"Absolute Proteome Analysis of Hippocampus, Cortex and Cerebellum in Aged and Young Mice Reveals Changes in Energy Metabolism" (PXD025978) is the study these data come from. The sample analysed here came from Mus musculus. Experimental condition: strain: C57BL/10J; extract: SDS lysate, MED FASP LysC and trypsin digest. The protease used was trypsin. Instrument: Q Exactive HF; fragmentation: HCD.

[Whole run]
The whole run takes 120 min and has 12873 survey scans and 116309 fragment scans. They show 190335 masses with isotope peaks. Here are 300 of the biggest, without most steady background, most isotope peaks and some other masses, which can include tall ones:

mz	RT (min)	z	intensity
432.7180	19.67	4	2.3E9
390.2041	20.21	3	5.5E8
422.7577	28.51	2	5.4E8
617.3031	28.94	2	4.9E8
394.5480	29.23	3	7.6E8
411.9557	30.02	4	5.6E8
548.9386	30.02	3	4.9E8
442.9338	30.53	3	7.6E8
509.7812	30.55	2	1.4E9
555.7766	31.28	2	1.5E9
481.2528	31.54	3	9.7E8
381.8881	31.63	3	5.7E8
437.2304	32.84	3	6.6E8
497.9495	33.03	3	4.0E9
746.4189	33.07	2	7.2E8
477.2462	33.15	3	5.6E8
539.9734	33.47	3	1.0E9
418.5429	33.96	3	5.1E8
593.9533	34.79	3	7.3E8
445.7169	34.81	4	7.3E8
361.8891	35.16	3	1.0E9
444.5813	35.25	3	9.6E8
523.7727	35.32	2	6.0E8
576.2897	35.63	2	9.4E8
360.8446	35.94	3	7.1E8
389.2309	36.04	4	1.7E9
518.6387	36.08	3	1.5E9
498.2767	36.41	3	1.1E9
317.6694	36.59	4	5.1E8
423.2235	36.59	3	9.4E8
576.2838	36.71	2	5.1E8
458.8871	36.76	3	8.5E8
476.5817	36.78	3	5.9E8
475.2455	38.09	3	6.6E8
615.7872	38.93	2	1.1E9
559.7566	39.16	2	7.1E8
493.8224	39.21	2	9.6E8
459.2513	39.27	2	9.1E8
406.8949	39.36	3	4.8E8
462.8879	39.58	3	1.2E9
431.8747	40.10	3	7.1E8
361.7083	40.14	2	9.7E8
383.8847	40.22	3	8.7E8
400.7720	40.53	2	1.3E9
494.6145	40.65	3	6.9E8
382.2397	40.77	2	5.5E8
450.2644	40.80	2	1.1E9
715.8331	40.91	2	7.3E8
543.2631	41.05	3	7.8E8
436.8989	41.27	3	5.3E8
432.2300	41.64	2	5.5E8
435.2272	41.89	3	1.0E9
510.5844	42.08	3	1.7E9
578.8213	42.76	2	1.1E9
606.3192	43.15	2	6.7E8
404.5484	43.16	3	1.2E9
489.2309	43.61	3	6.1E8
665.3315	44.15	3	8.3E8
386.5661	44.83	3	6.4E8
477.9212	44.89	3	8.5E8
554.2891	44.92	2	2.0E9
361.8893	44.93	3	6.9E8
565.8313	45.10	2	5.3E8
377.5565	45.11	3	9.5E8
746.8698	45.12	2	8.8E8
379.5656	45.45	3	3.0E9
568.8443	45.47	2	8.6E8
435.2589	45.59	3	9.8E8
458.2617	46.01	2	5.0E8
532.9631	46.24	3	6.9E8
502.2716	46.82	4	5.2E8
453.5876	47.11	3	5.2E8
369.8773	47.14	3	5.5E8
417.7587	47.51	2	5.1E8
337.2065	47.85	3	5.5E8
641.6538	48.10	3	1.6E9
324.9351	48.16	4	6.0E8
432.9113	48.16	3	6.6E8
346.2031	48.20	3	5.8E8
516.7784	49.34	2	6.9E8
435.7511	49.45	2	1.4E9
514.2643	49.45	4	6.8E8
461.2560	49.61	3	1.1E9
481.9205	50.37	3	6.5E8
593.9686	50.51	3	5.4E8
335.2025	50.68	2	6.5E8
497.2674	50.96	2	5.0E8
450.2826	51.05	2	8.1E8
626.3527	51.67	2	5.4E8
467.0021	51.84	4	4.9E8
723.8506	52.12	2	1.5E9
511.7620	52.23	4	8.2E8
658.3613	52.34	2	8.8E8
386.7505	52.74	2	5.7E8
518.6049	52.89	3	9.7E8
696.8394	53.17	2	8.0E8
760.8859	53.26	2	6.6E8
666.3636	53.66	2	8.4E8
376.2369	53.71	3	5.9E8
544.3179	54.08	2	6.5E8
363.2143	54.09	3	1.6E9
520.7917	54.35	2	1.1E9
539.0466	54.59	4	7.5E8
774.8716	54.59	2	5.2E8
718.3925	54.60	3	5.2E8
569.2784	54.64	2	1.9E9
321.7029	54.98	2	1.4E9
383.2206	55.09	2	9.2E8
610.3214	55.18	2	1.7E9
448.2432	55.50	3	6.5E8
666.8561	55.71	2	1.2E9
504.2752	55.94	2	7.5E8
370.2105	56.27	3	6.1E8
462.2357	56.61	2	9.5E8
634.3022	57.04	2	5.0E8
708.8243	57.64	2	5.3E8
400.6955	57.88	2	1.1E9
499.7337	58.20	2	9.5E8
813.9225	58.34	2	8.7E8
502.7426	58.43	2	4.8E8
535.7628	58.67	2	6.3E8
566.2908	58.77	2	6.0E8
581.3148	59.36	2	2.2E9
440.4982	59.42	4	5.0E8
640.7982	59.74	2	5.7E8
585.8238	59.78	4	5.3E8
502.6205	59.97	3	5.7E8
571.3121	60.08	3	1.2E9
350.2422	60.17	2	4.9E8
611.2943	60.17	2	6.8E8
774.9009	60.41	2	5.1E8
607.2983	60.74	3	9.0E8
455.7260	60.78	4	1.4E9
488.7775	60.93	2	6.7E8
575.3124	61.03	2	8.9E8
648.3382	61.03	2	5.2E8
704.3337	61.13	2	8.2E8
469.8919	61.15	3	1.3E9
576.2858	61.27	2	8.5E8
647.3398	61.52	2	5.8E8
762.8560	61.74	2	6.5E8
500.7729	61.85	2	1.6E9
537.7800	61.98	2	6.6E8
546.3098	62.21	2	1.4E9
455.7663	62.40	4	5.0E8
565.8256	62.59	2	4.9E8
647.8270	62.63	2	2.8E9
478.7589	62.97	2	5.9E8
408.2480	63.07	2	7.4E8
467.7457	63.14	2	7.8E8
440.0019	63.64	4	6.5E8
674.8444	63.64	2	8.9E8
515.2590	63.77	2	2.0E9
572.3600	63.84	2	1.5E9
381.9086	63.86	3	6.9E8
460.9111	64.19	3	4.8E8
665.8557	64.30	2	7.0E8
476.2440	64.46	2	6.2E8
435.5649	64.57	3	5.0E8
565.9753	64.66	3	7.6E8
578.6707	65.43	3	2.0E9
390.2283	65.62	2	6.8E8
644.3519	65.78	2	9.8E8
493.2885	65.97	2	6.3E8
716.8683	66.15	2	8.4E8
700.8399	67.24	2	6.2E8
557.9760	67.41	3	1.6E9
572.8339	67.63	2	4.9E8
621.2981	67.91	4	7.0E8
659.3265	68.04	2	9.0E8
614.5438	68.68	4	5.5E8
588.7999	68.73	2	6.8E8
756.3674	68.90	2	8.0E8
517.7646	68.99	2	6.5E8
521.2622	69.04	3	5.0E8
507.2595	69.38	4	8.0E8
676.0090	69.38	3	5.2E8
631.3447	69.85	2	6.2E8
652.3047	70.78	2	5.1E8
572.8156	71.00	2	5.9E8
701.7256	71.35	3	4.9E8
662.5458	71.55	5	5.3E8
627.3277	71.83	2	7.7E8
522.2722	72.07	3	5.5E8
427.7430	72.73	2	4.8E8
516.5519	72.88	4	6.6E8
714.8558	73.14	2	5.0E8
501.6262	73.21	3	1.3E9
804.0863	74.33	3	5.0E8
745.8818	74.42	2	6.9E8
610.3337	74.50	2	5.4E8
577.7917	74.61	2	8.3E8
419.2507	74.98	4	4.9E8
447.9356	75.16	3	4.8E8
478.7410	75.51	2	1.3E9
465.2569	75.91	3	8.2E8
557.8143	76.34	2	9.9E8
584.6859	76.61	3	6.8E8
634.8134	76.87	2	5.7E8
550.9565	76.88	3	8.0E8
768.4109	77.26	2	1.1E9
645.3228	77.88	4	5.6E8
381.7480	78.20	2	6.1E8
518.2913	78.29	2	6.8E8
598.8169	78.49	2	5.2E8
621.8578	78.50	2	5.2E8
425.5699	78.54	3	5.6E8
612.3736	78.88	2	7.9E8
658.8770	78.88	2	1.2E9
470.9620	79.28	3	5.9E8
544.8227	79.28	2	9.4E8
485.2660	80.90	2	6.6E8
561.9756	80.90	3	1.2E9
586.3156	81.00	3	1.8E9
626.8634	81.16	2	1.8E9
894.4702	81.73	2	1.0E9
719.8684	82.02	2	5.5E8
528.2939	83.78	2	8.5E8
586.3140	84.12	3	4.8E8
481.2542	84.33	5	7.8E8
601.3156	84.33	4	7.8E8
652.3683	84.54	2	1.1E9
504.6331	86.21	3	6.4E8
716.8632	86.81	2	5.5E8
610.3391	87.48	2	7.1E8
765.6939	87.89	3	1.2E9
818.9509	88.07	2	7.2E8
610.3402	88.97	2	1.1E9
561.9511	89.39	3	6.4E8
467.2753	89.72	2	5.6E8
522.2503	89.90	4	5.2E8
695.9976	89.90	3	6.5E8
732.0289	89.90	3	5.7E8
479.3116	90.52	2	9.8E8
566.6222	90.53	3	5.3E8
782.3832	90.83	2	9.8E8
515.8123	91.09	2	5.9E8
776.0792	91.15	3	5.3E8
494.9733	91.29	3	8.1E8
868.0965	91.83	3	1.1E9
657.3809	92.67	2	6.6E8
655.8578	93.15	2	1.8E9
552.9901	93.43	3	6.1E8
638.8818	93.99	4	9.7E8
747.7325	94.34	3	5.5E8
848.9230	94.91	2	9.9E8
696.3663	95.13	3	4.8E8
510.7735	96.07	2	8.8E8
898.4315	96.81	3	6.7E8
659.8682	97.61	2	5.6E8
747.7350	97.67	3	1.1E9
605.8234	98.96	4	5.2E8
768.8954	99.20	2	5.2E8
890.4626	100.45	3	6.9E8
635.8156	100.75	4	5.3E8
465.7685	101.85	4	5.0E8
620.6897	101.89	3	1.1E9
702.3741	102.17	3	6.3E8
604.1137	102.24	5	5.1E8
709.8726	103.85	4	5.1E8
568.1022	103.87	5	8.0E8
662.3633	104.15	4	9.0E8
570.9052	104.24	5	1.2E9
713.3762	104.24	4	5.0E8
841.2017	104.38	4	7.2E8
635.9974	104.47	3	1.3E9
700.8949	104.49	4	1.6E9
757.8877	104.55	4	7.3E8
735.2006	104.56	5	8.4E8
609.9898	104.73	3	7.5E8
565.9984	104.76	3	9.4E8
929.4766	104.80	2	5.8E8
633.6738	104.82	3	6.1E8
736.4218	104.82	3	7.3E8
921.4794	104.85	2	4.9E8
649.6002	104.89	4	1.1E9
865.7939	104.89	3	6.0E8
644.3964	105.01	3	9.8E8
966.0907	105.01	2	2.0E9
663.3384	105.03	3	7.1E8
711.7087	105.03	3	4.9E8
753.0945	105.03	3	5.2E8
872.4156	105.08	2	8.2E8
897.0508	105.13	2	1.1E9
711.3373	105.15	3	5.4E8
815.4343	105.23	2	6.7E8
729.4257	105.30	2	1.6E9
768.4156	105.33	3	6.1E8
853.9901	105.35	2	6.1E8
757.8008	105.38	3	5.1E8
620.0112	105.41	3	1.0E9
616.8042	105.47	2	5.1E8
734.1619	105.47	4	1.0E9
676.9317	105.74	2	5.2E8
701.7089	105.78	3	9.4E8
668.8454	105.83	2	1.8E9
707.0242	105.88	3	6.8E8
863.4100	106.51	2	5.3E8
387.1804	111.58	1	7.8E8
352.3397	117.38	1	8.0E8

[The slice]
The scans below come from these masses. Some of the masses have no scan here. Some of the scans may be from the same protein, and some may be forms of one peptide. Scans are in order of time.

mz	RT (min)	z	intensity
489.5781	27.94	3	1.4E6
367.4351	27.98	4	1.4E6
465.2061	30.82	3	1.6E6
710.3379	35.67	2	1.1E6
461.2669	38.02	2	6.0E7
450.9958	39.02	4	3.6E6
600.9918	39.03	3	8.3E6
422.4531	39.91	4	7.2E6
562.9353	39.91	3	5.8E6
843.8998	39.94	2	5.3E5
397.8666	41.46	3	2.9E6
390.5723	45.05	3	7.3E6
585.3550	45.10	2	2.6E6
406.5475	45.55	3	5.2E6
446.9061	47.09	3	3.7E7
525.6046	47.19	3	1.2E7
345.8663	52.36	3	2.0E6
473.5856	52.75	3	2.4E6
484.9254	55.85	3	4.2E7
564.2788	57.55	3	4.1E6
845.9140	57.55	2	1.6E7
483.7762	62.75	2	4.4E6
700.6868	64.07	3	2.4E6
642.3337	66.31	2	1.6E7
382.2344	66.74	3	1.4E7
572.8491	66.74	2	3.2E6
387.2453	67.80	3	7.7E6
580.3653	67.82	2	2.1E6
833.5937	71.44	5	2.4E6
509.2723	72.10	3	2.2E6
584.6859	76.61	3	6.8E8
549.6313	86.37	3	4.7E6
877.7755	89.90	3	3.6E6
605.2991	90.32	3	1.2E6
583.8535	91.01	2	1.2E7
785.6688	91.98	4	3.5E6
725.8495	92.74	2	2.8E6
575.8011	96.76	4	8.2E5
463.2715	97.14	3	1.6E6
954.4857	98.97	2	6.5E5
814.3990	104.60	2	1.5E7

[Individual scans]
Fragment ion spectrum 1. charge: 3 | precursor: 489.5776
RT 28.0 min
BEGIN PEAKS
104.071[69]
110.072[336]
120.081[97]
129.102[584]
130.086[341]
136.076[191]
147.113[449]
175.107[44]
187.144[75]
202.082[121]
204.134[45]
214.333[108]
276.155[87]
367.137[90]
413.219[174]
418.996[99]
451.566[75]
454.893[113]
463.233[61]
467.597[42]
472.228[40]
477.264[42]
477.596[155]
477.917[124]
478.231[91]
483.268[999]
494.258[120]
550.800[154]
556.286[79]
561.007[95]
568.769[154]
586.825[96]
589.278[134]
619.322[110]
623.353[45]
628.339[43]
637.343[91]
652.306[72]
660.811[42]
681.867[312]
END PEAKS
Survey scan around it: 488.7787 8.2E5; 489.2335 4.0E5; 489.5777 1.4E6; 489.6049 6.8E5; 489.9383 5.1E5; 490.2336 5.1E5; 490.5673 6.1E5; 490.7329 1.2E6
Sequences that fit:
  NDHLNVRPSCPSK: 90%
Peak assignments: immonium H (110.072), y1-H2O (129.102), y1-NH3 (130.086), y1 (147.113), a2 (202.082), b3 (367.137), y11³⁺ (413.219), y12³⁺ (451.566), y9²⁺ (494.258), y10²⁺ (550.800), b10²⁺ (568.769), b12²⁺ (660.811)

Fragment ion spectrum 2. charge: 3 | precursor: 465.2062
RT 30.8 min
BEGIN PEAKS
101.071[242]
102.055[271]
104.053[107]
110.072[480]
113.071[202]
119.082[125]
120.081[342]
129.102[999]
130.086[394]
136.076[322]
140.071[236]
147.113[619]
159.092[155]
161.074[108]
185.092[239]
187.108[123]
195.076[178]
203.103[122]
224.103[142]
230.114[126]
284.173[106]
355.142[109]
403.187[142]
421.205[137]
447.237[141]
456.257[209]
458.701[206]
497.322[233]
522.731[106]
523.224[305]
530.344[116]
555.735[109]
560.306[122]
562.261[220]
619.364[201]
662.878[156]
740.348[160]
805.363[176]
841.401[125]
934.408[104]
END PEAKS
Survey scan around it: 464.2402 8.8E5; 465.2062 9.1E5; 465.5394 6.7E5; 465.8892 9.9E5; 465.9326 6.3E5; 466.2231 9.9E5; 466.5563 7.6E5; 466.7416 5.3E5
Sequences that fit:
  ETTQEGWDYHK: 99%
Peak assignments: immonium Q (101.071), a1 (102.055), immonium H (110.072), y1-H2O (129.102), y1-NH3 (130.086), immonium Y (136.076), y1 (147.113), immonium W (159.092), a2 (203.103), int(TQ) (230.114), y2 (284.173), y6²⁺ (403.187), y3 (447.237), y7-H2O²⁺ (458.701), y8-H2O²⁺ (522.731), y8-NH3²⁺ (523.224), y4 (562.261), y6 (805.363), y7 (934.408)

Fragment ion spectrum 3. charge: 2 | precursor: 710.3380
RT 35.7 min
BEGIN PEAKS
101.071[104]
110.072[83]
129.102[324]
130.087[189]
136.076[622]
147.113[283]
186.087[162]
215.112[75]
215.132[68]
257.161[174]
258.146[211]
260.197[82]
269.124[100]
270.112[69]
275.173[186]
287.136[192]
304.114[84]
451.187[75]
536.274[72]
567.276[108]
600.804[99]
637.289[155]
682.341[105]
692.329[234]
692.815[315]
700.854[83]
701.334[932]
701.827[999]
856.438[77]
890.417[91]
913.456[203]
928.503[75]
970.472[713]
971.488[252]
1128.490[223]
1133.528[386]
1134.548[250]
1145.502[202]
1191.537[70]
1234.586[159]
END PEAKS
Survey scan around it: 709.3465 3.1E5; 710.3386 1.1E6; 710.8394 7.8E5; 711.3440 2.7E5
Sequences that fit:
  QGTYGGYFRDQK: 99%
Peak assignments: a1 (101.071), y1-H2O (129.102), y1-NH3 (130.087), immonium Y (136.076), y1 (147.113), b2 (186.087), y2-H2O (257.161), y2-NH3 (258.146), b3-H2O (269.124), b3-NH3 (270.112), y2 (275.173), b3 (287.136), y9²⁺ (567.276), b11²⁺ (637.289), parent-H2O²⁺ (701.334), parent-NH3²⁺ (701.827), y6 (856.438), y7 (913.456), y8 (970.472), b10-NH3 (1128.490), y9 (1133.528), b10 (1145.502), y10 (1234.586)

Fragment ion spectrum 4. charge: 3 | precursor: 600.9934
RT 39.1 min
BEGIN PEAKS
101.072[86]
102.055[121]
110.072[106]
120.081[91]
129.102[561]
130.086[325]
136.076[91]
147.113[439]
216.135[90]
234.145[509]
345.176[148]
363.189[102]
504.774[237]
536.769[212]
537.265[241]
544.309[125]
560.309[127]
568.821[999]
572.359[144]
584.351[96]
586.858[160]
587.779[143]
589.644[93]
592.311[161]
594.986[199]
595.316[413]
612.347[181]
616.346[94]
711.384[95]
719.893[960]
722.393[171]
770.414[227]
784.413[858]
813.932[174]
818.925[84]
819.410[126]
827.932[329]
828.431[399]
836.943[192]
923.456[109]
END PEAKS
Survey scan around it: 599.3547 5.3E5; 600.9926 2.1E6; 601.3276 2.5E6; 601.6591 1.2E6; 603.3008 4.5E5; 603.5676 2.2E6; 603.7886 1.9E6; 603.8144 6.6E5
Sequences that fit:
  RQVVELQNRLSDESK: 90%
Peak assignments: immonium Q (101.072), immonium E (102.055), y1-H2O (129.102), y1-NH3 (130.086), y1 (147.113), y2-H2O (216.135), y2 (234.145), y3-H2O (345.176), y3 (363.189), a5 (584.351), parent-H2O³⁺ (594.986), y10²⁺ (595.316), b5 (612.347), b12-NH3²⁺ (711.384), b12²⁺ (719.893), b13²⁺ (784.413), y14-H2O²⁺ (813.932), b14-H2O²⁺ (818.925), b14-NH3²⁺ (819.410), b14²⁺ (827.932), b14²⁺ 13C (828.431)

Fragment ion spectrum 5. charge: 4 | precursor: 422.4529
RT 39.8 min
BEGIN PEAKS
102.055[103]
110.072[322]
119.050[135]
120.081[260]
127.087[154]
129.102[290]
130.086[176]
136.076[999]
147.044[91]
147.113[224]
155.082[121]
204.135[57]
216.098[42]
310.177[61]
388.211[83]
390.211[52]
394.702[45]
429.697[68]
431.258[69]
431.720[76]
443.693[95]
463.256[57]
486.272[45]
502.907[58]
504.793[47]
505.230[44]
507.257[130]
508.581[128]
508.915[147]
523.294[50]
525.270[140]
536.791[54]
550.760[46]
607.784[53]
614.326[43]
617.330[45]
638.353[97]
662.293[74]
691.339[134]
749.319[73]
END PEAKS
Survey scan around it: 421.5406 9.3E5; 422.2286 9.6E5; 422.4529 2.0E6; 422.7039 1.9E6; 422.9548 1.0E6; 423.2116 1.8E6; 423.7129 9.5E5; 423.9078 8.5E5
Sequences that fit:
  YNRDFESHITNYK: 99%
Peak assignments: immonium E (102.055), immonium H (110.072), immonium F (120.081), y1-H2O (129.102), y1-NH3 (130.086), immonium Y (136.076), y1 (147.113), int(TN) (216.098), y2 (310.177), y6²⁺ (388.211), y7²⁺ (431.720), y4-H2O (507.257), y12³⁺ (508.581), y12³⁺ 13C (508.915), y4 (525.270), y5 (638.353)

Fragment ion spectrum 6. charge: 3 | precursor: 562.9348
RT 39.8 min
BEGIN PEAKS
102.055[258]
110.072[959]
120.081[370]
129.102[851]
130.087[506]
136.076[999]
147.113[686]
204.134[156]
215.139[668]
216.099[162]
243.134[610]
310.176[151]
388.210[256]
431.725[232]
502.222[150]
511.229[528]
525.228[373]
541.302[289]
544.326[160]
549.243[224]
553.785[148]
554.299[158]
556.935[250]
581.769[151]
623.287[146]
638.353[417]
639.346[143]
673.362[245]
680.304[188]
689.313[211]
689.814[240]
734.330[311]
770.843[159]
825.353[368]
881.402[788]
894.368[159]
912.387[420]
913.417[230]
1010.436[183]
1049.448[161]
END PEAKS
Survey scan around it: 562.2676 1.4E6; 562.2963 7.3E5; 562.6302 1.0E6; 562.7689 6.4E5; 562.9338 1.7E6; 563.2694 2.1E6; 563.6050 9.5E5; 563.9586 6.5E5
Same neutral mass as scan 5, at another charge and at about the same time. Shared peaks include that scan's y1, y2, y5, y6²⁺ and y7²⁺.
Sequences that fit:
  YNRDFESHITNYK: 99%
Peak assignments: immonium E (102.055), immonium H (110.072), immonium F (120.081), y1-H2O (129.102), y1-NH3 (130.087), immonium Y (136.076), y1 (147.113), int(IT) (215.139), int(TN) (216.099), y2 (310.176), y6²⁺ (388.210), y7²⁺ (431.725), b8²⁺ (525.228), b4 (549.243), parent-H2O³⁺ (556.935), b9²⁺ (581.769), b10-H2O²⁺ (623.287), y5 (638.353), b11-H2O²⁺ (680.304), b11²⁺ (689.313), b11²⁺ 13C (689.814), b12²⁺ (770.843), b6 (825.353), b7-H2O (894.368), b7 (912.387), b8 (1049.448)

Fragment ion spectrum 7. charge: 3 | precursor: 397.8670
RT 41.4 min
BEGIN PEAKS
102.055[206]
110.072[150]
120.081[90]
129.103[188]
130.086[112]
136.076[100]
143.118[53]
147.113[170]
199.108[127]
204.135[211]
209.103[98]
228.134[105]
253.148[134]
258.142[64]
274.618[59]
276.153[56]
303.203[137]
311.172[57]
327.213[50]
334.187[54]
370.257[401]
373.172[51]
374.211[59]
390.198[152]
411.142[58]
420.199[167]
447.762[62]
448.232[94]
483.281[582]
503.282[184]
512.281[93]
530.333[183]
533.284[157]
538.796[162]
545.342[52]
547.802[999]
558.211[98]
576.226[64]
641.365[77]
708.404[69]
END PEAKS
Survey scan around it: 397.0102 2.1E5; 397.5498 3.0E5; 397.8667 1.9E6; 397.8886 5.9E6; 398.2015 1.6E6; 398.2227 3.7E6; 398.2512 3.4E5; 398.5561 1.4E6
Sequences that fit:
  TCHSFIINEK: 99%
Peak assignments: immonium E (102.055), immonium H (110.072), immonium F (120.081), y1-H2O (129.103), y1-NH3 (130.086), y1 (147.113), y2-H2O (258.142), y2 (276.153), y3-NH3 (373.172), y3 (390.198), b4-H2O (411.142), y4 (503.282), b5-H2O (558.211), b5 (576.226)

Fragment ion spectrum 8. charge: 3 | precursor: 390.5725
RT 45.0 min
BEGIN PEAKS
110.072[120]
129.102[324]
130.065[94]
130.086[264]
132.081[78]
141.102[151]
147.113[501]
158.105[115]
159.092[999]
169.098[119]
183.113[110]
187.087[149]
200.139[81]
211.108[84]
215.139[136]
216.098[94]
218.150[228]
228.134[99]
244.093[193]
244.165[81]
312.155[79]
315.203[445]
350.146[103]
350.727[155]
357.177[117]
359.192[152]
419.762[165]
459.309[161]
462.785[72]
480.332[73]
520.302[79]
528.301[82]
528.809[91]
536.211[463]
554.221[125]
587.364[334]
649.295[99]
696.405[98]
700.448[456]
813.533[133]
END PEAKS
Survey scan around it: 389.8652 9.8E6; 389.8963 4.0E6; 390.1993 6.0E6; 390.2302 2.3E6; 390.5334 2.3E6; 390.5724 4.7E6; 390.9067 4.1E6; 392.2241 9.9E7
Sequences that fit:
  LNEILQVRGK: 98%
Peak assignments: y1-H2O (129.102), y1-NH3 (130.086), y1 (147.113), a2 (200.139), b2-NH3 (211.108), b2 (228.134), y6²⁺ (350.727), b3 (357.177), y4 (459.309), y8-H2O²⁺ (462.785), y9-NH3²⁺ (520.302), y9²⁺ (528.809), y5 (587.364), y6 (700.448), y7 (813.533)

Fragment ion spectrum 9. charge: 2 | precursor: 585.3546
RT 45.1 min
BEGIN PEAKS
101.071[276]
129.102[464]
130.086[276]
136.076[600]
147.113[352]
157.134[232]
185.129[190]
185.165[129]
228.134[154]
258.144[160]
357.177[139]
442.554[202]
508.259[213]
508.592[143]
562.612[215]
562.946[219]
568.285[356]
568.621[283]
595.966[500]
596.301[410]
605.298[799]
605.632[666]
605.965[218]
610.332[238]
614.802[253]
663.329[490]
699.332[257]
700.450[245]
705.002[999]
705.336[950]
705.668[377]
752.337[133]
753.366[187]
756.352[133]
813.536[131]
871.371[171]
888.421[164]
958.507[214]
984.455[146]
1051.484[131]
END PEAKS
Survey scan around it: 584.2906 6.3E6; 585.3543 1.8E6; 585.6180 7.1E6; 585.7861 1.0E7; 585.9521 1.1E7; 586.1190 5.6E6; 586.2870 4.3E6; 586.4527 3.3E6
The same neutral mass as scan 8, in a different charge state and at about the same time. Recurring here: scan 8's b2, b3, y1, y6 and y7.
Sequences that fit:
  LNEILQVRGK: 90%
Peak assignments: immonium Q (101.071), y1-H2O (129.102), y1-NH3 (130.086), y1 (147.113), b2 (228.134), b3 (357.177), y6 (700.450), y7 (813.536)

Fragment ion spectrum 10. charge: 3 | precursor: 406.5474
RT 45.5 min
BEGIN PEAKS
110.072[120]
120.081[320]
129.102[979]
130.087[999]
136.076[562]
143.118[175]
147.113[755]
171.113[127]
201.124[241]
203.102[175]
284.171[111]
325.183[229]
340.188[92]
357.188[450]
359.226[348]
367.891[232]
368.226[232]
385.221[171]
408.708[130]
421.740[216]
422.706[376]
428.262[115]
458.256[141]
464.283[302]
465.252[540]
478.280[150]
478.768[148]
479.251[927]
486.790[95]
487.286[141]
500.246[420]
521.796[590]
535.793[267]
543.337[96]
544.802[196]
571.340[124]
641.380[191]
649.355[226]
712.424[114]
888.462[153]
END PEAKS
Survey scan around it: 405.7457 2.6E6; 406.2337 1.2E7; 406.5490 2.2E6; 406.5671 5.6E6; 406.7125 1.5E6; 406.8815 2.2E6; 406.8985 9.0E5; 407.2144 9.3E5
Sequences that fit:
  TEVGDNWRLK: 60%
Peak assignments: y1-H2O (129.102), y1-NH3 (130.087), y1 (147.113), a2 (203.102), y7 (888.462)

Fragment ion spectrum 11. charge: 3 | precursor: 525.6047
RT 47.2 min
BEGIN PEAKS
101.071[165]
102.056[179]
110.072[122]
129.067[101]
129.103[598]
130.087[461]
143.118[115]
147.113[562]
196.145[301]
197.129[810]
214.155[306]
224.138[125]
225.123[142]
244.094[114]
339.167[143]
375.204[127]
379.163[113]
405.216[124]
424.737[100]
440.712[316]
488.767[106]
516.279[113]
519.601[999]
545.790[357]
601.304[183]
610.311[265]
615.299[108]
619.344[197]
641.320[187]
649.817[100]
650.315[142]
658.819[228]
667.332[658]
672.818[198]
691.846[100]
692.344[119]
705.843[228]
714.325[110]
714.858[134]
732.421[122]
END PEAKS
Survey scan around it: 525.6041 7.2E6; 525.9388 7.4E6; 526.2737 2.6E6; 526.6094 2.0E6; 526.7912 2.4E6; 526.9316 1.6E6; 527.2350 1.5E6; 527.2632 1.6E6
Sequences that fit:
  QLNENQVRTLCEK: 99%
Peak assignments: a1 (101.071), immonium E (102.056), y1-H2O (129.103), y1-NH3 (130.087), y1 (147.113), a2 (214.155), b2-H2O (224.138), b2-NH3 (225.123), int(NE) (244.094), b3-NH3 (339.167), y6²⁺ (375.204), y3 (379.163), y7²⁺ (424.737), y8²⁺ (488.767), parent-H2O³⁺ (519.601), y9²⁺ (545.790), y10-H2O²⁺ (601.304), y10²⁺ (610.311), b11-H2O²⁺ (641.320), y11-NH3²⁺ (658.819), y11²⁺ (667.332), b12-H2O²⁺ (705.843), b12²⁺ (714.858)

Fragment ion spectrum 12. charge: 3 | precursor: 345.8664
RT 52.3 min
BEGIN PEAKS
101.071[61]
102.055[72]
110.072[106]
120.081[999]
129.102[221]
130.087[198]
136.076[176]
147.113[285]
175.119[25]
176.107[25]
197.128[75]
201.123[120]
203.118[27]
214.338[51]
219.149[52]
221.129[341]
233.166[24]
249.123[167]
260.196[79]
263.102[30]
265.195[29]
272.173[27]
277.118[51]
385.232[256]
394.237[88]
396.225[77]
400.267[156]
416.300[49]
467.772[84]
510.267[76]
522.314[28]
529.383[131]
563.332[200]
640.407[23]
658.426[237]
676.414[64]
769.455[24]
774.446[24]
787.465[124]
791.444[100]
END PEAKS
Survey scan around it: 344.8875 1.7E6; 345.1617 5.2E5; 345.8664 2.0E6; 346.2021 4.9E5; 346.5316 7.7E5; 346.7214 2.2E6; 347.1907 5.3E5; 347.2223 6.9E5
Sequences that fit:
  TFEELRLK: 99%
Peak assignments: immonium E (102.055), immonium F (120.081), y1-H2O (129.102), y1-NH3 (130.087), y1 (147.113), a2 (221.129), b2 (249.123), y2 (260.196), y4²⁺ (265.195), int(FE) (277.118), y6-H2O²⁺ (385.232), y6²⁺ (394.237), y3 (416.300), y7²⁺ (467.772), y4 (529.383), y5 (658.426), y6-H2O (769.455), y6 (787.465)

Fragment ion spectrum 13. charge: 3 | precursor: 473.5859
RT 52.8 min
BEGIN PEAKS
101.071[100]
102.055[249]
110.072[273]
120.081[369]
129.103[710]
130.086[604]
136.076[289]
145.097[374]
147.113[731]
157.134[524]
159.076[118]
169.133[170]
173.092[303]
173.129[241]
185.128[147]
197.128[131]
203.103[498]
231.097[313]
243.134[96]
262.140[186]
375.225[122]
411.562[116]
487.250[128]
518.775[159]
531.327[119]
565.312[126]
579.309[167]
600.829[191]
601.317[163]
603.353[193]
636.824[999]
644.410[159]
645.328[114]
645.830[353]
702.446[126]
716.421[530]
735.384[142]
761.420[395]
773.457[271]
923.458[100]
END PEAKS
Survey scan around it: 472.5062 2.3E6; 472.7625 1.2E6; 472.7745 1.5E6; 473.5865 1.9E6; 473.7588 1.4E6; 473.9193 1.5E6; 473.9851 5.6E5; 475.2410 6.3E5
Sequences that fit:
  SLREMAERLADK: 90%
Peak assignments: immonium E (102.055), y1-H2O (129.103), y1-NH3 (130.086), y1 (147.113), a2 (173.129), y2 (262.140), b8²⁺ (487.250), b10²⁺ (579.309), b11²⁺ (636.824)

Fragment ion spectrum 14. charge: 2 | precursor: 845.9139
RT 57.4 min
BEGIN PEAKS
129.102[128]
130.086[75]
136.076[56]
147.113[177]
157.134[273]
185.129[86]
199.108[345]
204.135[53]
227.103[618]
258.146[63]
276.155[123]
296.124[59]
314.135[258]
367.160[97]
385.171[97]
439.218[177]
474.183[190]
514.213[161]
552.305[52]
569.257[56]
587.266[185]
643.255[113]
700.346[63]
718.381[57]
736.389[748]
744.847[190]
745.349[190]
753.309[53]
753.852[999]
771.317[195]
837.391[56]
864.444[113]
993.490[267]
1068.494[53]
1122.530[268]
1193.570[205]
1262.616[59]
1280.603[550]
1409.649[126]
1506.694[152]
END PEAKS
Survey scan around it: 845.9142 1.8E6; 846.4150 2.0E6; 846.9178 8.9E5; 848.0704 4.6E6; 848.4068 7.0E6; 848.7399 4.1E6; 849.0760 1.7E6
Sequences that fit:
  ALPESAEEQPSLYEK: 99%
Peak assignments: y1-H2O (129.102), y1-NH3 (130.086), immonium Y (136.076), y1 (147.113), a2 (157.134), b2 (185.129), int(PE-CO) (199.108), int(PE) (227.103), y2-H2O (258.146), y2 (276.155), int(PES-H2O) (296.124), int(PES) (314.135), int(PESA) (385.171), y3 (439.218), int(PESAE) (514.213), y4 (552.305), int(PESAEE) (643.255), y6-H2O (718.381), y6 (736.389), y13-H2O²⁺ (744.847), y13-H2O²⁺ 13C (745.349), y13²⁺ (753.852), y7 (864.444), y8 (993.490), y9 (1122.530), y10 (1193.570), y11 (1280.603), y12 (1409.649), y13 (1506.694)

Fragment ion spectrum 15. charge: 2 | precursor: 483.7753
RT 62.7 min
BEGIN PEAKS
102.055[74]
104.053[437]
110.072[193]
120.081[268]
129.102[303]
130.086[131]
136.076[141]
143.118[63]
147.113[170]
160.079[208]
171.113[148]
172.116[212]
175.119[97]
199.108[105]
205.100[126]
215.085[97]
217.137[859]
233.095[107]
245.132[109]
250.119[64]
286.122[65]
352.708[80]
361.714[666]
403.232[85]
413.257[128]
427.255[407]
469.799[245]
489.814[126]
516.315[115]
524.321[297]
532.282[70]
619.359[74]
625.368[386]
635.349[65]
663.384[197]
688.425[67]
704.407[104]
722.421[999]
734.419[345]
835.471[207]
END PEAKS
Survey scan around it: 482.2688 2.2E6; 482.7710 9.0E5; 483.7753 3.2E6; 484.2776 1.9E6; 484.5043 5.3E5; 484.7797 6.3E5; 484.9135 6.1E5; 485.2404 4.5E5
Sequences that fit: no peptide assigned

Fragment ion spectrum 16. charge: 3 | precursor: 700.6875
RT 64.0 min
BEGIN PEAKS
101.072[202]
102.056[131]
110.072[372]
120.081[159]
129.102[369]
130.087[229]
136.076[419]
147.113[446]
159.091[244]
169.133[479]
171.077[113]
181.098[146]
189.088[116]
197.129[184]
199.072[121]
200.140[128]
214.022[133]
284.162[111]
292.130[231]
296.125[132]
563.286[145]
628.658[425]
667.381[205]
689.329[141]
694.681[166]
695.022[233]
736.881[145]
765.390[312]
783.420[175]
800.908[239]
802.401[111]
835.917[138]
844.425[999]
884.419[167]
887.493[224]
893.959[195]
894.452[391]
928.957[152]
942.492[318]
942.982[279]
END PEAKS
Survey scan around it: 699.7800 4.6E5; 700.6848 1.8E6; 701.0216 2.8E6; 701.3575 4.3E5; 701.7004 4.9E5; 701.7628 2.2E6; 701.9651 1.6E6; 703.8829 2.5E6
Sequences that fit:
  ESPVSAGHDAYVDLDRQLK: 90%
Peak assignments: immonium Q (101.072), a1 (102.056), immonium H (110.072), y1-H2O (129.102), y1-NH3 (130.087), immonium Y (136.076), y1 (147.113), int(PV-CO) (169.133), a2 (189.088), int(PV) (197.129), b2-H2O (199.072), int(SPV) (284.162), b3-H2O (296.125), y17³⁺ (628.658), parent-H2O³⁺ (694.681), y12²⁺ (736.881), y13²⁺ (765.390), y14²⁺ (800.908), y15-NH3²⁺ (835.917), y15²⁺ (844.425), y7 (887.493), y16²⁺ (893.959), y17²⁺ (942.492)

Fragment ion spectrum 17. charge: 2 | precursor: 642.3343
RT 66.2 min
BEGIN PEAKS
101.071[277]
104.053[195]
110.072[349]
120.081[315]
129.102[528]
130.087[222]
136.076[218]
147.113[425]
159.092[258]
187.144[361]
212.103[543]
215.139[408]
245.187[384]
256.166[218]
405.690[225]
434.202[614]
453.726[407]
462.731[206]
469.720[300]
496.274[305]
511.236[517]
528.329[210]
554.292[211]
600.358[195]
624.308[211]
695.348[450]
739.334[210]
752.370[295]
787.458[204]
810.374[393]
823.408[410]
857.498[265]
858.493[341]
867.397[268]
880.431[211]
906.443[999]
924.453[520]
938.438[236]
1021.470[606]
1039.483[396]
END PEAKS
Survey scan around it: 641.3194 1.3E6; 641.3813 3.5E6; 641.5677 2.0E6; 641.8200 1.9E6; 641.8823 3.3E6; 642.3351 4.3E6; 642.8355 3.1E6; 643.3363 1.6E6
Sequences that fit:
  DPRSPDAAGATIL: 90%
Peak assignments: y2 (245.187), b8²⁺ (405.690), b9²⁺ (434.202), b10²⁺ (469.720), b11-H2O²⁺ (511.236), int(PRSPDA) (624.308), b7 (739.334), b8 (810.374), b9 (867.397), b10 (938.438), b11-H2O (1021.470), b11 (1039.483)

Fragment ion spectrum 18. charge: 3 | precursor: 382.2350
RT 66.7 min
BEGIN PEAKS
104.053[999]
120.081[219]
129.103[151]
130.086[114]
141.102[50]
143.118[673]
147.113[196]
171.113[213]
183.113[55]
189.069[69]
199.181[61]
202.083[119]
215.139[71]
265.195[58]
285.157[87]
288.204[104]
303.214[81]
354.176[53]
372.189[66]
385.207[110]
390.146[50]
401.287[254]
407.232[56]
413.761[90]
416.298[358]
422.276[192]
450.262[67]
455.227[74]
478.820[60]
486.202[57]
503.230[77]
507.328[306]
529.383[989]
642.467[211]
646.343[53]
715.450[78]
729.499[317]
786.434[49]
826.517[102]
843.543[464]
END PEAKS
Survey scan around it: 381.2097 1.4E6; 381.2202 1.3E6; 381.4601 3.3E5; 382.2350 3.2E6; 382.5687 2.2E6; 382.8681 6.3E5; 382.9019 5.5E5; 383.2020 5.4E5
Sequences that fit:
  MGINSILLRK: 99%
Peak assignments: immonium M (104.053), y1-H2O (129.103), y1-NH3 (130.086), int(GI-CO) (143.118), y1 (147.113), int(GI) (171.113), b2 (189.069), int(NS) (202.083), y4²⁺ (265.195), int(GIN) (285.157), y2 (303.214), int(GINS) (372.189), y7-NH3²⁺ (413.761), y3 (416.298), y7²⁺ (422.276), y8²⁺ (478.820), b5-NH3 (486.202), b5 (503.230), y9²⁺ (507.328), y4 (529.383), y5 (642.467), y6 (729.499), y7-NH3 (826.517), y7 (843.543)

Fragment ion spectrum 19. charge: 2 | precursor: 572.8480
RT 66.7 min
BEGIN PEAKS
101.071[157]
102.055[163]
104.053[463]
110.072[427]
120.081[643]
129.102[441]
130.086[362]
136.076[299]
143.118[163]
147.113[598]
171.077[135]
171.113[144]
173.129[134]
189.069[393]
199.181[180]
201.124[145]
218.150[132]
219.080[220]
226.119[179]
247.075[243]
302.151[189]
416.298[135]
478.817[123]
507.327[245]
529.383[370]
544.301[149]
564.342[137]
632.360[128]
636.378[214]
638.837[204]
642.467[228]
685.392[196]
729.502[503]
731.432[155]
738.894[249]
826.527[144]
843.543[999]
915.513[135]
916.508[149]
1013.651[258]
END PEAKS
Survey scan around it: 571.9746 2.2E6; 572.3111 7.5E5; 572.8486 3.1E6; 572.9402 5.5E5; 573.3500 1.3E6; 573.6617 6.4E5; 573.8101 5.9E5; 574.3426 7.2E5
Same neutral mass as scan 18, at another charge and at about the same time. Shared peaks include that scan's y1, y3, y4, y5, y6, y7, y8²⁺ and y9²⁺.
Sequences that fit:
  MGINSILLRK: 99%
Peak assignments: immonium M (104.053), y1-H2O (129.102), y1-NH3 (130.086), int(GI-CO) (143.118), y1 (147.113), int(GI) (171.113), int(SI-CO) (173.129), b2 (189.069), int(SI) (201.124), b3 (302.151), y3 (416.298), y8²⁺ (478.817), y9²⁺ (507.327), y4 (529.383), y5 (642.467), y6 (729.502), y7 (843.543), y9 (1013.651)

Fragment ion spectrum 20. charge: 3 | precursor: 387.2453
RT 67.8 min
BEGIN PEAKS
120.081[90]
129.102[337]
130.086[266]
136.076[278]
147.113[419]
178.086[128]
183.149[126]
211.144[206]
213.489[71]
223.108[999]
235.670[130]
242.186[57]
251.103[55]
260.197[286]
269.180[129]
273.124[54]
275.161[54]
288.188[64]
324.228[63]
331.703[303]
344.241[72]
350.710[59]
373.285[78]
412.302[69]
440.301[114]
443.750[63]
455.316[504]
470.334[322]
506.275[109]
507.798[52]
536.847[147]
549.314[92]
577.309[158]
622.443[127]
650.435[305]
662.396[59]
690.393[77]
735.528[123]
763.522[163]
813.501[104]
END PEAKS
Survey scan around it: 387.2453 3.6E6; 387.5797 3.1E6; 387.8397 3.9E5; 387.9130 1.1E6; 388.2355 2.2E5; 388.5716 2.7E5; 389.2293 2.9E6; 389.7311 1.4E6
Sequences that fit:
  SYVRALPLLK: 99%
Peak assignments: y1-H2O (129.102), y1-NH3 (130.086), immonium Y (136.076), y1 (147.113), int(LP-CO) (183.149), int(LP) (211.144), a2 (223.108), y4²⁺ (235.670), y2-H2O (242.186), b2 (251.103), y2 (260.197), int(LPL) (324.228), y3 (373.285), int(VRAL) (440.301), y8²⁺ (455.316), y4 (470.334), b4 (506.275), y9²⁺ (536.847), a5 (549.314), b5 (577.309), a6 (662.396), b6 (690.393)

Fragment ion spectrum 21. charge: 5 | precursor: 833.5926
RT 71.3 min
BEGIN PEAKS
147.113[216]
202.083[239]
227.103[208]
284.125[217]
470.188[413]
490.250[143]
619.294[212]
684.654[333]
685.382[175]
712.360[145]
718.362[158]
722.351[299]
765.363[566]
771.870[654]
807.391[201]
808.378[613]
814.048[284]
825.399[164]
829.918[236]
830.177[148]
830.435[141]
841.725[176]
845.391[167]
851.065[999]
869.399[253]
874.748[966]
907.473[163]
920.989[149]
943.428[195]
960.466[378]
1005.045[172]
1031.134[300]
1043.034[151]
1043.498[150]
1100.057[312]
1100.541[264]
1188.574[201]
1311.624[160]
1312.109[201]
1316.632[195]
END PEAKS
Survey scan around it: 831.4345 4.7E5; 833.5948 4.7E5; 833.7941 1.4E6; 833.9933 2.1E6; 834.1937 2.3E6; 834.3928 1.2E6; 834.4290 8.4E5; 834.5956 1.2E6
Sequences that fit:
  ERSPSERTFPPEAETHAELEEQAPEGADIQNVEDEVK: 90%
Peak assignments: y1 (147.113), int(PE) (227.103), int(PEG) (284.125), int(PEGAD) (470.188), y4 (490.250), y5 (619.294), b18³⁺ (684.654), y6 (718.362), b19³⁺ (722.351), b20³⁺ (765.363), y14²⁺ (771.870), b14²⁺ (807.391), b21³⁺ (808.378), b7-NH3 (825.399), parent-NH3⁵⁺ (830.177), b22³⁺ (851.065), b23³⁺ (874.748), y8-NH3 (943.428), y8 (960.466), b28³⁺ (1031.134), y10 (1188.574), b23²⁺ (1311.624), y12 (1316.632)

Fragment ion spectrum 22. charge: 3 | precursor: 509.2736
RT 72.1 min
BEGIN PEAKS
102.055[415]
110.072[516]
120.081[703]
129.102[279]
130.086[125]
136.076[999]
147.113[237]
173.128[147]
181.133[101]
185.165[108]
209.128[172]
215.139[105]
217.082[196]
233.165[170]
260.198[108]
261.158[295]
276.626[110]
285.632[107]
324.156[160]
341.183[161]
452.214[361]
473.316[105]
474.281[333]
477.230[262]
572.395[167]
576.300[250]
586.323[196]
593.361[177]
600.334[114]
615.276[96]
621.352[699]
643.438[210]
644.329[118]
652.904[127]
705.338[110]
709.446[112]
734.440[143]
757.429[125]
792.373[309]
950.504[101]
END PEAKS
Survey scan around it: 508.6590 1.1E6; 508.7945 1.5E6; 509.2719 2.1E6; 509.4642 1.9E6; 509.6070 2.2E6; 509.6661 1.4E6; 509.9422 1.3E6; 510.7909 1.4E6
Sequences that fit:
  RFAVFLSEVSENK: 99%
Peak assignments: immonium E (102.055), immonium F (120.081), y1-H2O (129.102), y1-NH3 (130.086), y1 (147.113), y2 (261.158), b4 (474.281), y4 (477.230), y5 (576.300), b5 (621.352), y6 (705.338), b6 (734.440), y7 (792.373), b8 (950.504)

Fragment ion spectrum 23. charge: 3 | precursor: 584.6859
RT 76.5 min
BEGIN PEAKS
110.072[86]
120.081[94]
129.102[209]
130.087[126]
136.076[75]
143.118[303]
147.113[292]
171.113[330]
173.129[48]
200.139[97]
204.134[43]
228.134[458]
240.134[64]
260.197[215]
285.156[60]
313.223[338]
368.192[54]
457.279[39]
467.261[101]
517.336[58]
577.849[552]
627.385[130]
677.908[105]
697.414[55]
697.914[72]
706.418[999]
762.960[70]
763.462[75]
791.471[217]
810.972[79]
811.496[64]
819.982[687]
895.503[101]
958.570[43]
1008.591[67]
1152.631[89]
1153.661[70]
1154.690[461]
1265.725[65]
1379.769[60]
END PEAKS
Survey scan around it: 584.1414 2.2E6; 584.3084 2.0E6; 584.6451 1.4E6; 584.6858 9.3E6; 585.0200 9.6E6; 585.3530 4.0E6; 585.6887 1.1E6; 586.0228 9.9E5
Sequences that fit: not identified

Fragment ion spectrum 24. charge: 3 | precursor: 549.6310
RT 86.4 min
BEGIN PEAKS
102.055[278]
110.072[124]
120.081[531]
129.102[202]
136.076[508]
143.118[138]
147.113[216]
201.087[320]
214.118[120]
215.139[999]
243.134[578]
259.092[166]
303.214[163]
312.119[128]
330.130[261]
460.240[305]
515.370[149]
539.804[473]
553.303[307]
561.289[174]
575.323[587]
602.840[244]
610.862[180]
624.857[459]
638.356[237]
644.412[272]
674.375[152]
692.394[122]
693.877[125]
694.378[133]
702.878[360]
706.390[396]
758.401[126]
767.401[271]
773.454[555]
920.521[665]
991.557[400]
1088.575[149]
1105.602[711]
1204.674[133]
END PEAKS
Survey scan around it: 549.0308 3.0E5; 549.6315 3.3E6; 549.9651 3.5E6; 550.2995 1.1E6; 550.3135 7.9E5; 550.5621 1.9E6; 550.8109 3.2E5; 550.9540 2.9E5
Sequences that fit:
  IEEAVNAFEELVRK: 99%
Peak assignments: immonium E (102.055), immonium F (120.081), y1-H2O (129.102), y1 (147.113), int(EA) (201.087), int(VN) (214.118), a2 (215.139), b2 (243.134), int(EE) (259.092), y2 (303.214), int(EEA-H2O) (312.119), int(EEA) (330.130), y4 (515.370), y9²⁺ (553.303), y10²⁺ (602.840), y11²⁺ (638.356), y5 (644.412), y12-H2O²⁺ (693.877), y12-H2O²⁺ 13C (694.378), y12²⁺ (702.878), y13-H2O²⁺ (758.401), y13²⁺ (767.401), y6 (773.454), y7 (920.521), y8 (991.557), y9-NH3 (1088.575), y9 (1105.602), y10 (1204.674)

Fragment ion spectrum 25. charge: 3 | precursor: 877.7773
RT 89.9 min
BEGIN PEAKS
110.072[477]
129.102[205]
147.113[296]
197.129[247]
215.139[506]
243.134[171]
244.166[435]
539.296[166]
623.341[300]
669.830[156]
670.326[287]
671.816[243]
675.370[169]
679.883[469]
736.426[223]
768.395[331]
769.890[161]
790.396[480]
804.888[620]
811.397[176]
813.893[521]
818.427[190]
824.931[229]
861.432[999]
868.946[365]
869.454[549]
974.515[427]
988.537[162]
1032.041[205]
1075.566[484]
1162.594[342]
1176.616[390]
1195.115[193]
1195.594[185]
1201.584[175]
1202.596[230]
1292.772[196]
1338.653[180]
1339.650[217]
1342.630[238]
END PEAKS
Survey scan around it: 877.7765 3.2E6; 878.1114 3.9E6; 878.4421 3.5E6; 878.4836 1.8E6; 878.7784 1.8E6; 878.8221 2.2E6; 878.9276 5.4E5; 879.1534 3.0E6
Sequences that fit:
  EISELRQQNDELTTLADEAQSLK: 90%
Peak assignments: y1-H2O (129.102), y1 (147.113), a2 (215.139), b2 (243.134), b11²⁺ (671.816), y6 (675.370), y7 (790.396), y8 (861.432), y9 (974.515), y10 (1075.566), y11 (1176.616), y21²⁺ (1195.115), b11 (1342.630)

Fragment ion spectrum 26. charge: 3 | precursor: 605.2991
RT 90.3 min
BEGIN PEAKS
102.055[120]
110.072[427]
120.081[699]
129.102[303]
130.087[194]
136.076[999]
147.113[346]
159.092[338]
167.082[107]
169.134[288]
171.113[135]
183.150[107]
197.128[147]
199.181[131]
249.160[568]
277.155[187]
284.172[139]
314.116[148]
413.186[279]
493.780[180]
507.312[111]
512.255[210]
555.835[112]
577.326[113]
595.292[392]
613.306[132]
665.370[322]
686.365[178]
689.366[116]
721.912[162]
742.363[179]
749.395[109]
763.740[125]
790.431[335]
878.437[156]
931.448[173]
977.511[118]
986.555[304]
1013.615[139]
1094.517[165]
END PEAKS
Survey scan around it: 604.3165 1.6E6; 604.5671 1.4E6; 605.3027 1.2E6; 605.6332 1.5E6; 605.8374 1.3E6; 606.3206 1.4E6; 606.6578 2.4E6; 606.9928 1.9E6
Sequences that fit:
  YIVSAWYNMGMTLHK: 90%
Peak assignments: immonium H (110.072), y1-H2O (129.102), y1-NH3 (130.087), immonium Y (136.076), y1 (147.113), immonium W (159.092), a2 (249.160), b2 (277.155), y2 (284.172), y6 (686.365), y8 (931.448), y9 (1094.517)

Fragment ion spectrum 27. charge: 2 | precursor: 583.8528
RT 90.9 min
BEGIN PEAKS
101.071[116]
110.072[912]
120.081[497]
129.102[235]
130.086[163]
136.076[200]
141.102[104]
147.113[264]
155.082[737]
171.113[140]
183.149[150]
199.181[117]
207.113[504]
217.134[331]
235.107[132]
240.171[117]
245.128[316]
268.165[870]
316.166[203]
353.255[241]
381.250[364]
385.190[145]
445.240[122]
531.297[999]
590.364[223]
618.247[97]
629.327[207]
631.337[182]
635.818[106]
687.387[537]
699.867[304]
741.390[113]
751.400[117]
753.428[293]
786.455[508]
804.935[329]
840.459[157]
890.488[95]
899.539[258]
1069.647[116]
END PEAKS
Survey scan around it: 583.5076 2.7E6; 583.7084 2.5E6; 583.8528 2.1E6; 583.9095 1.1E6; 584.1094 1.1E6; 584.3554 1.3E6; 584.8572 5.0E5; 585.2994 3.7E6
Sequences that fit:
  PGLLVGVPGMVK: 99%
Peak assignments: y1-H2O (129.102), y1-NH3 (130.086), y1 (147.113), b2 (155.082), int(GL) (171.113), a3 (240.171), b3 (268.165), a4 (353.255), b4 (381.250), int(VPGM) (385.190), y5 (531.297), y7 (687.387), y8 (786.455), y9 (899.539), y11 (1069.647)

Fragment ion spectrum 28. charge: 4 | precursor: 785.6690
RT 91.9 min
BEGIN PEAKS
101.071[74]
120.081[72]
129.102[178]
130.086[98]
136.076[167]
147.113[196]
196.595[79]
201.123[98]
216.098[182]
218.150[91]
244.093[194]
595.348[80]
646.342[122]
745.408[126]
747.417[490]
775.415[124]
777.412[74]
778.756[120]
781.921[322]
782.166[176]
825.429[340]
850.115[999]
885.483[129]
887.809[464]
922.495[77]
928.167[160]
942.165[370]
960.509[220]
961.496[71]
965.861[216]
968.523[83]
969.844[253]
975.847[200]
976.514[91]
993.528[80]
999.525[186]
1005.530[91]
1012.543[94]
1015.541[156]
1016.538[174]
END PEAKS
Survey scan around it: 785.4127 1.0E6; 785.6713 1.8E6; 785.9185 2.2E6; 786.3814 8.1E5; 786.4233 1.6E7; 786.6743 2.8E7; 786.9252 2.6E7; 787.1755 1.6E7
Sequences that fit:
  NELETENRLVNQRLLEVQSQVEELQK with an M+1 precursor: 90%
Peak assignments: immonium Q (101.071), y1-H2O (129.102), y1-NH3 (130.086), y1 (147.113), a2 (216.098), b2 (244.093), y5 (646.342), y6 (745.408), y23³⁺ (928.167), y8 (960.509), y24³⁺ (965.861), b16²⁺ (976.514)

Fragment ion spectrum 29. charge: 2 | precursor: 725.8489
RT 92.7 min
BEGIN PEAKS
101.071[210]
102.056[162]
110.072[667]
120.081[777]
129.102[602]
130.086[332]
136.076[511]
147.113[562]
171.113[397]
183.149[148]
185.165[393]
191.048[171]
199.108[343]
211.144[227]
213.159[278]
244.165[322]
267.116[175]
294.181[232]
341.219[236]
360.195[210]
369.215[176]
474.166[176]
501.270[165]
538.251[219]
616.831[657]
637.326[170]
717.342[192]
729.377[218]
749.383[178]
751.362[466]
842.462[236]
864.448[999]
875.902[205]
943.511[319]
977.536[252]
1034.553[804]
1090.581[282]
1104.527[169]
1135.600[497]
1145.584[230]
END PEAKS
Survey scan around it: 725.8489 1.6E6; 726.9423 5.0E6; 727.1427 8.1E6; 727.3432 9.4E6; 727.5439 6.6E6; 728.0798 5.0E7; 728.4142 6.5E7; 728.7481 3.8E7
Sequences that fit:
  DCPTGILNVDEFK: 99%
Peak assignments: immonium E (102.056), immonium F (120.081), y1-H2O (129.102), y1-NH3 (130.086), y1 (147.113), int(GI) (171.113), a2 (191.048), int(PT) (199.108), y2 (294.181), int(ILN) (341.219), int(PTGI) (369.215), b5 (474.166), y4 (538.251), y11²⁺ (616.831), y5 (637.326), parent-NH3²⁺ (717.342), y6 (751.362), y7 (864.448), y8 (977.536), y9 (1034.553), y10 (1135.600)

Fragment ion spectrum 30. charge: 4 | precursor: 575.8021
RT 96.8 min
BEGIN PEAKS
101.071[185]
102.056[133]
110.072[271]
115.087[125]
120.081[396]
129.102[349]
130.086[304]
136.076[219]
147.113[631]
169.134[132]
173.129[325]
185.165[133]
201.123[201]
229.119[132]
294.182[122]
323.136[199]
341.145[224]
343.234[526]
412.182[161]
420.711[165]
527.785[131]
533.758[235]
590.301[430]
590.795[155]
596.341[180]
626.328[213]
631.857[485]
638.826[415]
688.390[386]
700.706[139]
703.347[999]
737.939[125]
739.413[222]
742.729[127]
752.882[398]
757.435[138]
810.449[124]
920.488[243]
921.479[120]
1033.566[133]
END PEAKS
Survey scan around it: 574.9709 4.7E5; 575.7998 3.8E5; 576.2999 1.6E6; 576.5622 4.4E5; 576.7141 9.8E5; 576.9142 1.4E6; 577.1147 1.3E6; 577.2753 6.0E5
Sequences that fit:
  KALPESAEEQPSLYEKAPQGK: 90%
Peak assignments: immonium Q (101.071), immonium E (102.056), y1-H2O (129.102), y1-NH3 (130.086), immonium Y (136.076), y1 (147.113), b10-NH3²⁺ (533.758), b11²⁺ (590.795), y7-H2O (739.413), y7 (757.435), y8 (920.488), y9 (1033.566)

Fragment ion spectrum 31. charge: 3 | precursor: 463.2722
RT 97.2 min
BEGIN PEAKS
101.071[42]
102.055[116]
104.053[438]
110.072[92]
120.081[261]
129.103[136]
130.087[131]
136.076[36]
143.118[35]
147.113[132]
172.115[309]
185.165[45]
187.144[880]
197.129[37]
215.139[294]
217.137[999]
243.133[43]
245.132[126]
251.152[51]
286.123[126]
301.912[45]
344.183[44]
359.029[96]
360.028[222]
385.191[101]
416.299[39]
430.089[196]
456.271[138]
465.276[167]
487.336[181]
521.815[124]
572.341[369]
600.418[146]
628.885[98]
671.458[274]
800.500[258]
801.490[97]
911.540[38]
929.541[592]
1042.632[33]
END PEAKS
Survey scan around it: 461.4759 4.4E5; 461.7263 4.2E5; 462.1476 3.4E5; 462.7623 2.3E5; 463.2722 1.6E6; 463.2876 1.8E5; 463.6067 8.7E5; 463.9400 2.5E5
Sequences that fit:
  MITIEEALARLK: 99%
Peak assignments: immonium E (102.055), immonium M (104.053), y1-H2O (129.103), y1-NH3 (130.087), y1 (147.113), int(IT-CO) (187.144), int(IT-H2O) (197.129), int(IT) (215.139), a2 (217.137), int(IE) (243.133), b2 (245.132), int(TIE) (344.183), y3 (416.299), y8-H2O²⁺ (456.271), y8²⁺ (465.276), y4 (487.336), y9²⁺ (521.815), y10²⁺ (572.341), y5 (600.418), y11²⁺ (628.885), y6 (671.458), y7 (800.500), y8-H2O (911.540), y8 (929.541), y9 (1042.632)

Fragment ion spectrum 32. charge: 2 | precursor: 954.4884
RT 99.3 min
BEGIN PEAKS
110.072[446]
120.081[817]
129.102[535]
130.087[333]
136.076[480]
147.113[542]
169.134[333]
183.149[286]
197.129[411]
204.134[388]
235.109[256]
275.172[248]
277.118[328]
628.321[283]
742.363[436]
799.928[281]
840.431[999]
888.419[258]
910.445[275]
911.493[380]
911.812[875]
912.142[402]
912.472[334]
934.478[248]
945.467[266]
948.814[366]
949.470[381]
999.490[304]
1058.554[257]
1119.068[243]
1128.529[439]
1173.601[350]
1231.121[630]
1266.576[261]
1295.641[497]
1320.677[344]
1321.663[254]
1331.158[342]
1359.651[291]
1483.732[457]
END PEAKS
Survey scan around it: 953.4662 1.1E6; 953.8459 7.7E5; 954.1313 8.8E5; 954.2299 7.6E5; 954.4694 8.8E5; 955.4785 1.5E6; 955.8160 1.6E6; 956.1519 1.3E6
Sequences that fit:
  IDPVYFDDNWLNRIK: 90%
Peak assignments: immonium F (120.081), y1-H2O (129.102), y1-NH3 (130.087), immonium Y (136.076), y1 (147.113), y11²⁺ (742.363), y13²⁺ (840.431), parent-H2O²⁺ (945.467), y9 (1173.601), y10 (1320.677), y11 (1483.732)

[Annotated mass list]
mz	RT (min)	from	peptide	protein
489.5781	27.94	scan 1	NDHLNVRPSCPSK	Sphkap
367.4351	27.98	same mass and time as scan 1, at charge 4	NDHLNVRPSCPSK	Sphkap
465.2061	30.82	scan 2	ETTQEGWDYHK	Sphkap
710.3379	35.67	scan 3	QGTYGGYFRDQK	Eif3c
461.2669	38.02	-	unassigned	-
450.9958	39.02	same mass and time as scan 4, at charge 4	RQVVELQNRLSDESK	Hook3
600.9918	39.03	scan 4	RQVVELQNRLSDESK	Hook3
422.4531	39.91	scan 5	YNRDFESHITNYK	Eif3c
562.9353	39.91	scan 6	YNRDFESHITNYK	Eif3c
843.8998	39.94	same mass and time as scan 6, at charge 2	YNRDFESHITNYK	Eif3c
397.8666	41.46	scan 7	TCHSFIINEK	Eif3c
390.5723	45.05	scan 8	LNEILQVRGK	Eif3c
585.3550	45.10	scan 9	LNEILQVRGK	Eif3c
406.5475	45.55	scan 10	TEVGDNWRLK (uncertain)	Hook3, if the peptide is right
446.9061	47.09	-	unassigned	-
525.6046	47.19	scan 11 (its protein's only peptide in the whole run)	QLNENQVRTLCEK	Ppp2cb (rests on one peptide)
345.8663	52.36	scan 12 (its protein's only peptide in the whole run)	TFEELRLK	Ddx25 (rests on one peptide)
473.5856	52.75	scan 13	SLREMAERLADK	Nup88
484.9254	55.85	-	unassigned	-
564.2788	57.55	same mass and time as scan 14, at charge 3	ALPESAEEQPSLYEK	Tmem35a
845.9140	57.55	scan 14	ALPESAEEQPSLYEK	Tmem35a
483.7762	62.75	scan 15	unassigned	-
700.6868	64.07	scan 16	ESPVSAGHDAYVDLDRQLK	Hook3
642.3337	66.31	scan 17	DPRSPDAAGATIL	Ggt7
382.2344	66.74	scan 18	MGINSILLRK	Tmem35a
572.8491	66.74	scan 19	MGINSILLRK	Tmem35a
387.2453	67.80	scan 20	SYVRALPLLK	Tmem35a
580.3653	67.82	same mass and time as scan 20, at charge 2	SYVRALPLLK	Tmem35a
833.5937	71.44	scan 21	ERSPSERTFPPEAETHAELEEQAPEGADIQNVEDEVK	a variant or close relative of Asph
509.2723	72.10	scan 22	RFAVFLSEVSENK	Lrrc8a (or a close relative)
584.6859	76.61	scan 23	unassigned	-
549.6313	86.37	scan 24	IEEAVNAFEELVRK	Asph
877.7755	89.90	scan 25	EISELRQQNDELTTLADEAQSLK	Hook3
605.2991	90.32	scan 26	YIVSAWYNMGMTLHK	Hook3
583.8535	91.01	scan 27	PGLLVGVPGMVK	Ggt7
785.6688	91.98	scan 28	NELETENRLVNQRLLEVQSQVEELQK with an M+1 precursor	Hook3
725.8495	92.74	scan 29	DCPTGILNVDEFK	Hpca
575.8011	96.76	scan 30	KALPESAEEQPSLYEKAPQGK	Tmem35a
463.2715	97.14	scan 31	MITIEEALARLK	Sash1
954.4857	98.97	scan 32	IDPVYFDDNWLNRIK	Hook3
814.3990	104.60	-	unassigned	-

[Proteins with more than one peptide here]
- Scans 1 and 2: 2 peptides of A-kinase anchor protein SPHKAP (Sphkap, Q6NSW3). These scans cover residues 249-259 and 1156-1168 of its 1687 residues.
- Scans 3, 5, 6, 7, 8 and 9: 4 peptides of Eukaryotic translation initiation factor 3 subunit C (Eif3c, Q8R1B4). These scans cover residues 148-160, 331-340, 749-758 and 876-887 of its 911 residues.
- Scans 4, 16, 25, 26, 28 and 32: 6 peptides of Protein Hook homolog 3 (Hook3, Q8BUK6). These scans cover residues 48-62, 161-179, 278-300, 373-387, 504-529 and 664-678 of its 718 residues. Scan 10 may belong here too.
- Scans 14, 18, 19, 20 and 30: 4 peptides of Novel acetylcholine receptor chaperone (Tmem35a, Q9D328). These scans cover residues 46-55, 57-66 and 143-163 of its 167 residues.
- Scans 17 and 27: 2 peptides of Glutathione hydrolase 7 (Ggt7, Q99JP7). These scans cover residues 226-237 and 650-662 of its 662 residues.
- Scans 21 and 24: 2 peptides of Aspartyl/asparaginyl beta-hydroxylase (Asph, Q8BSY0) or of its close relatives.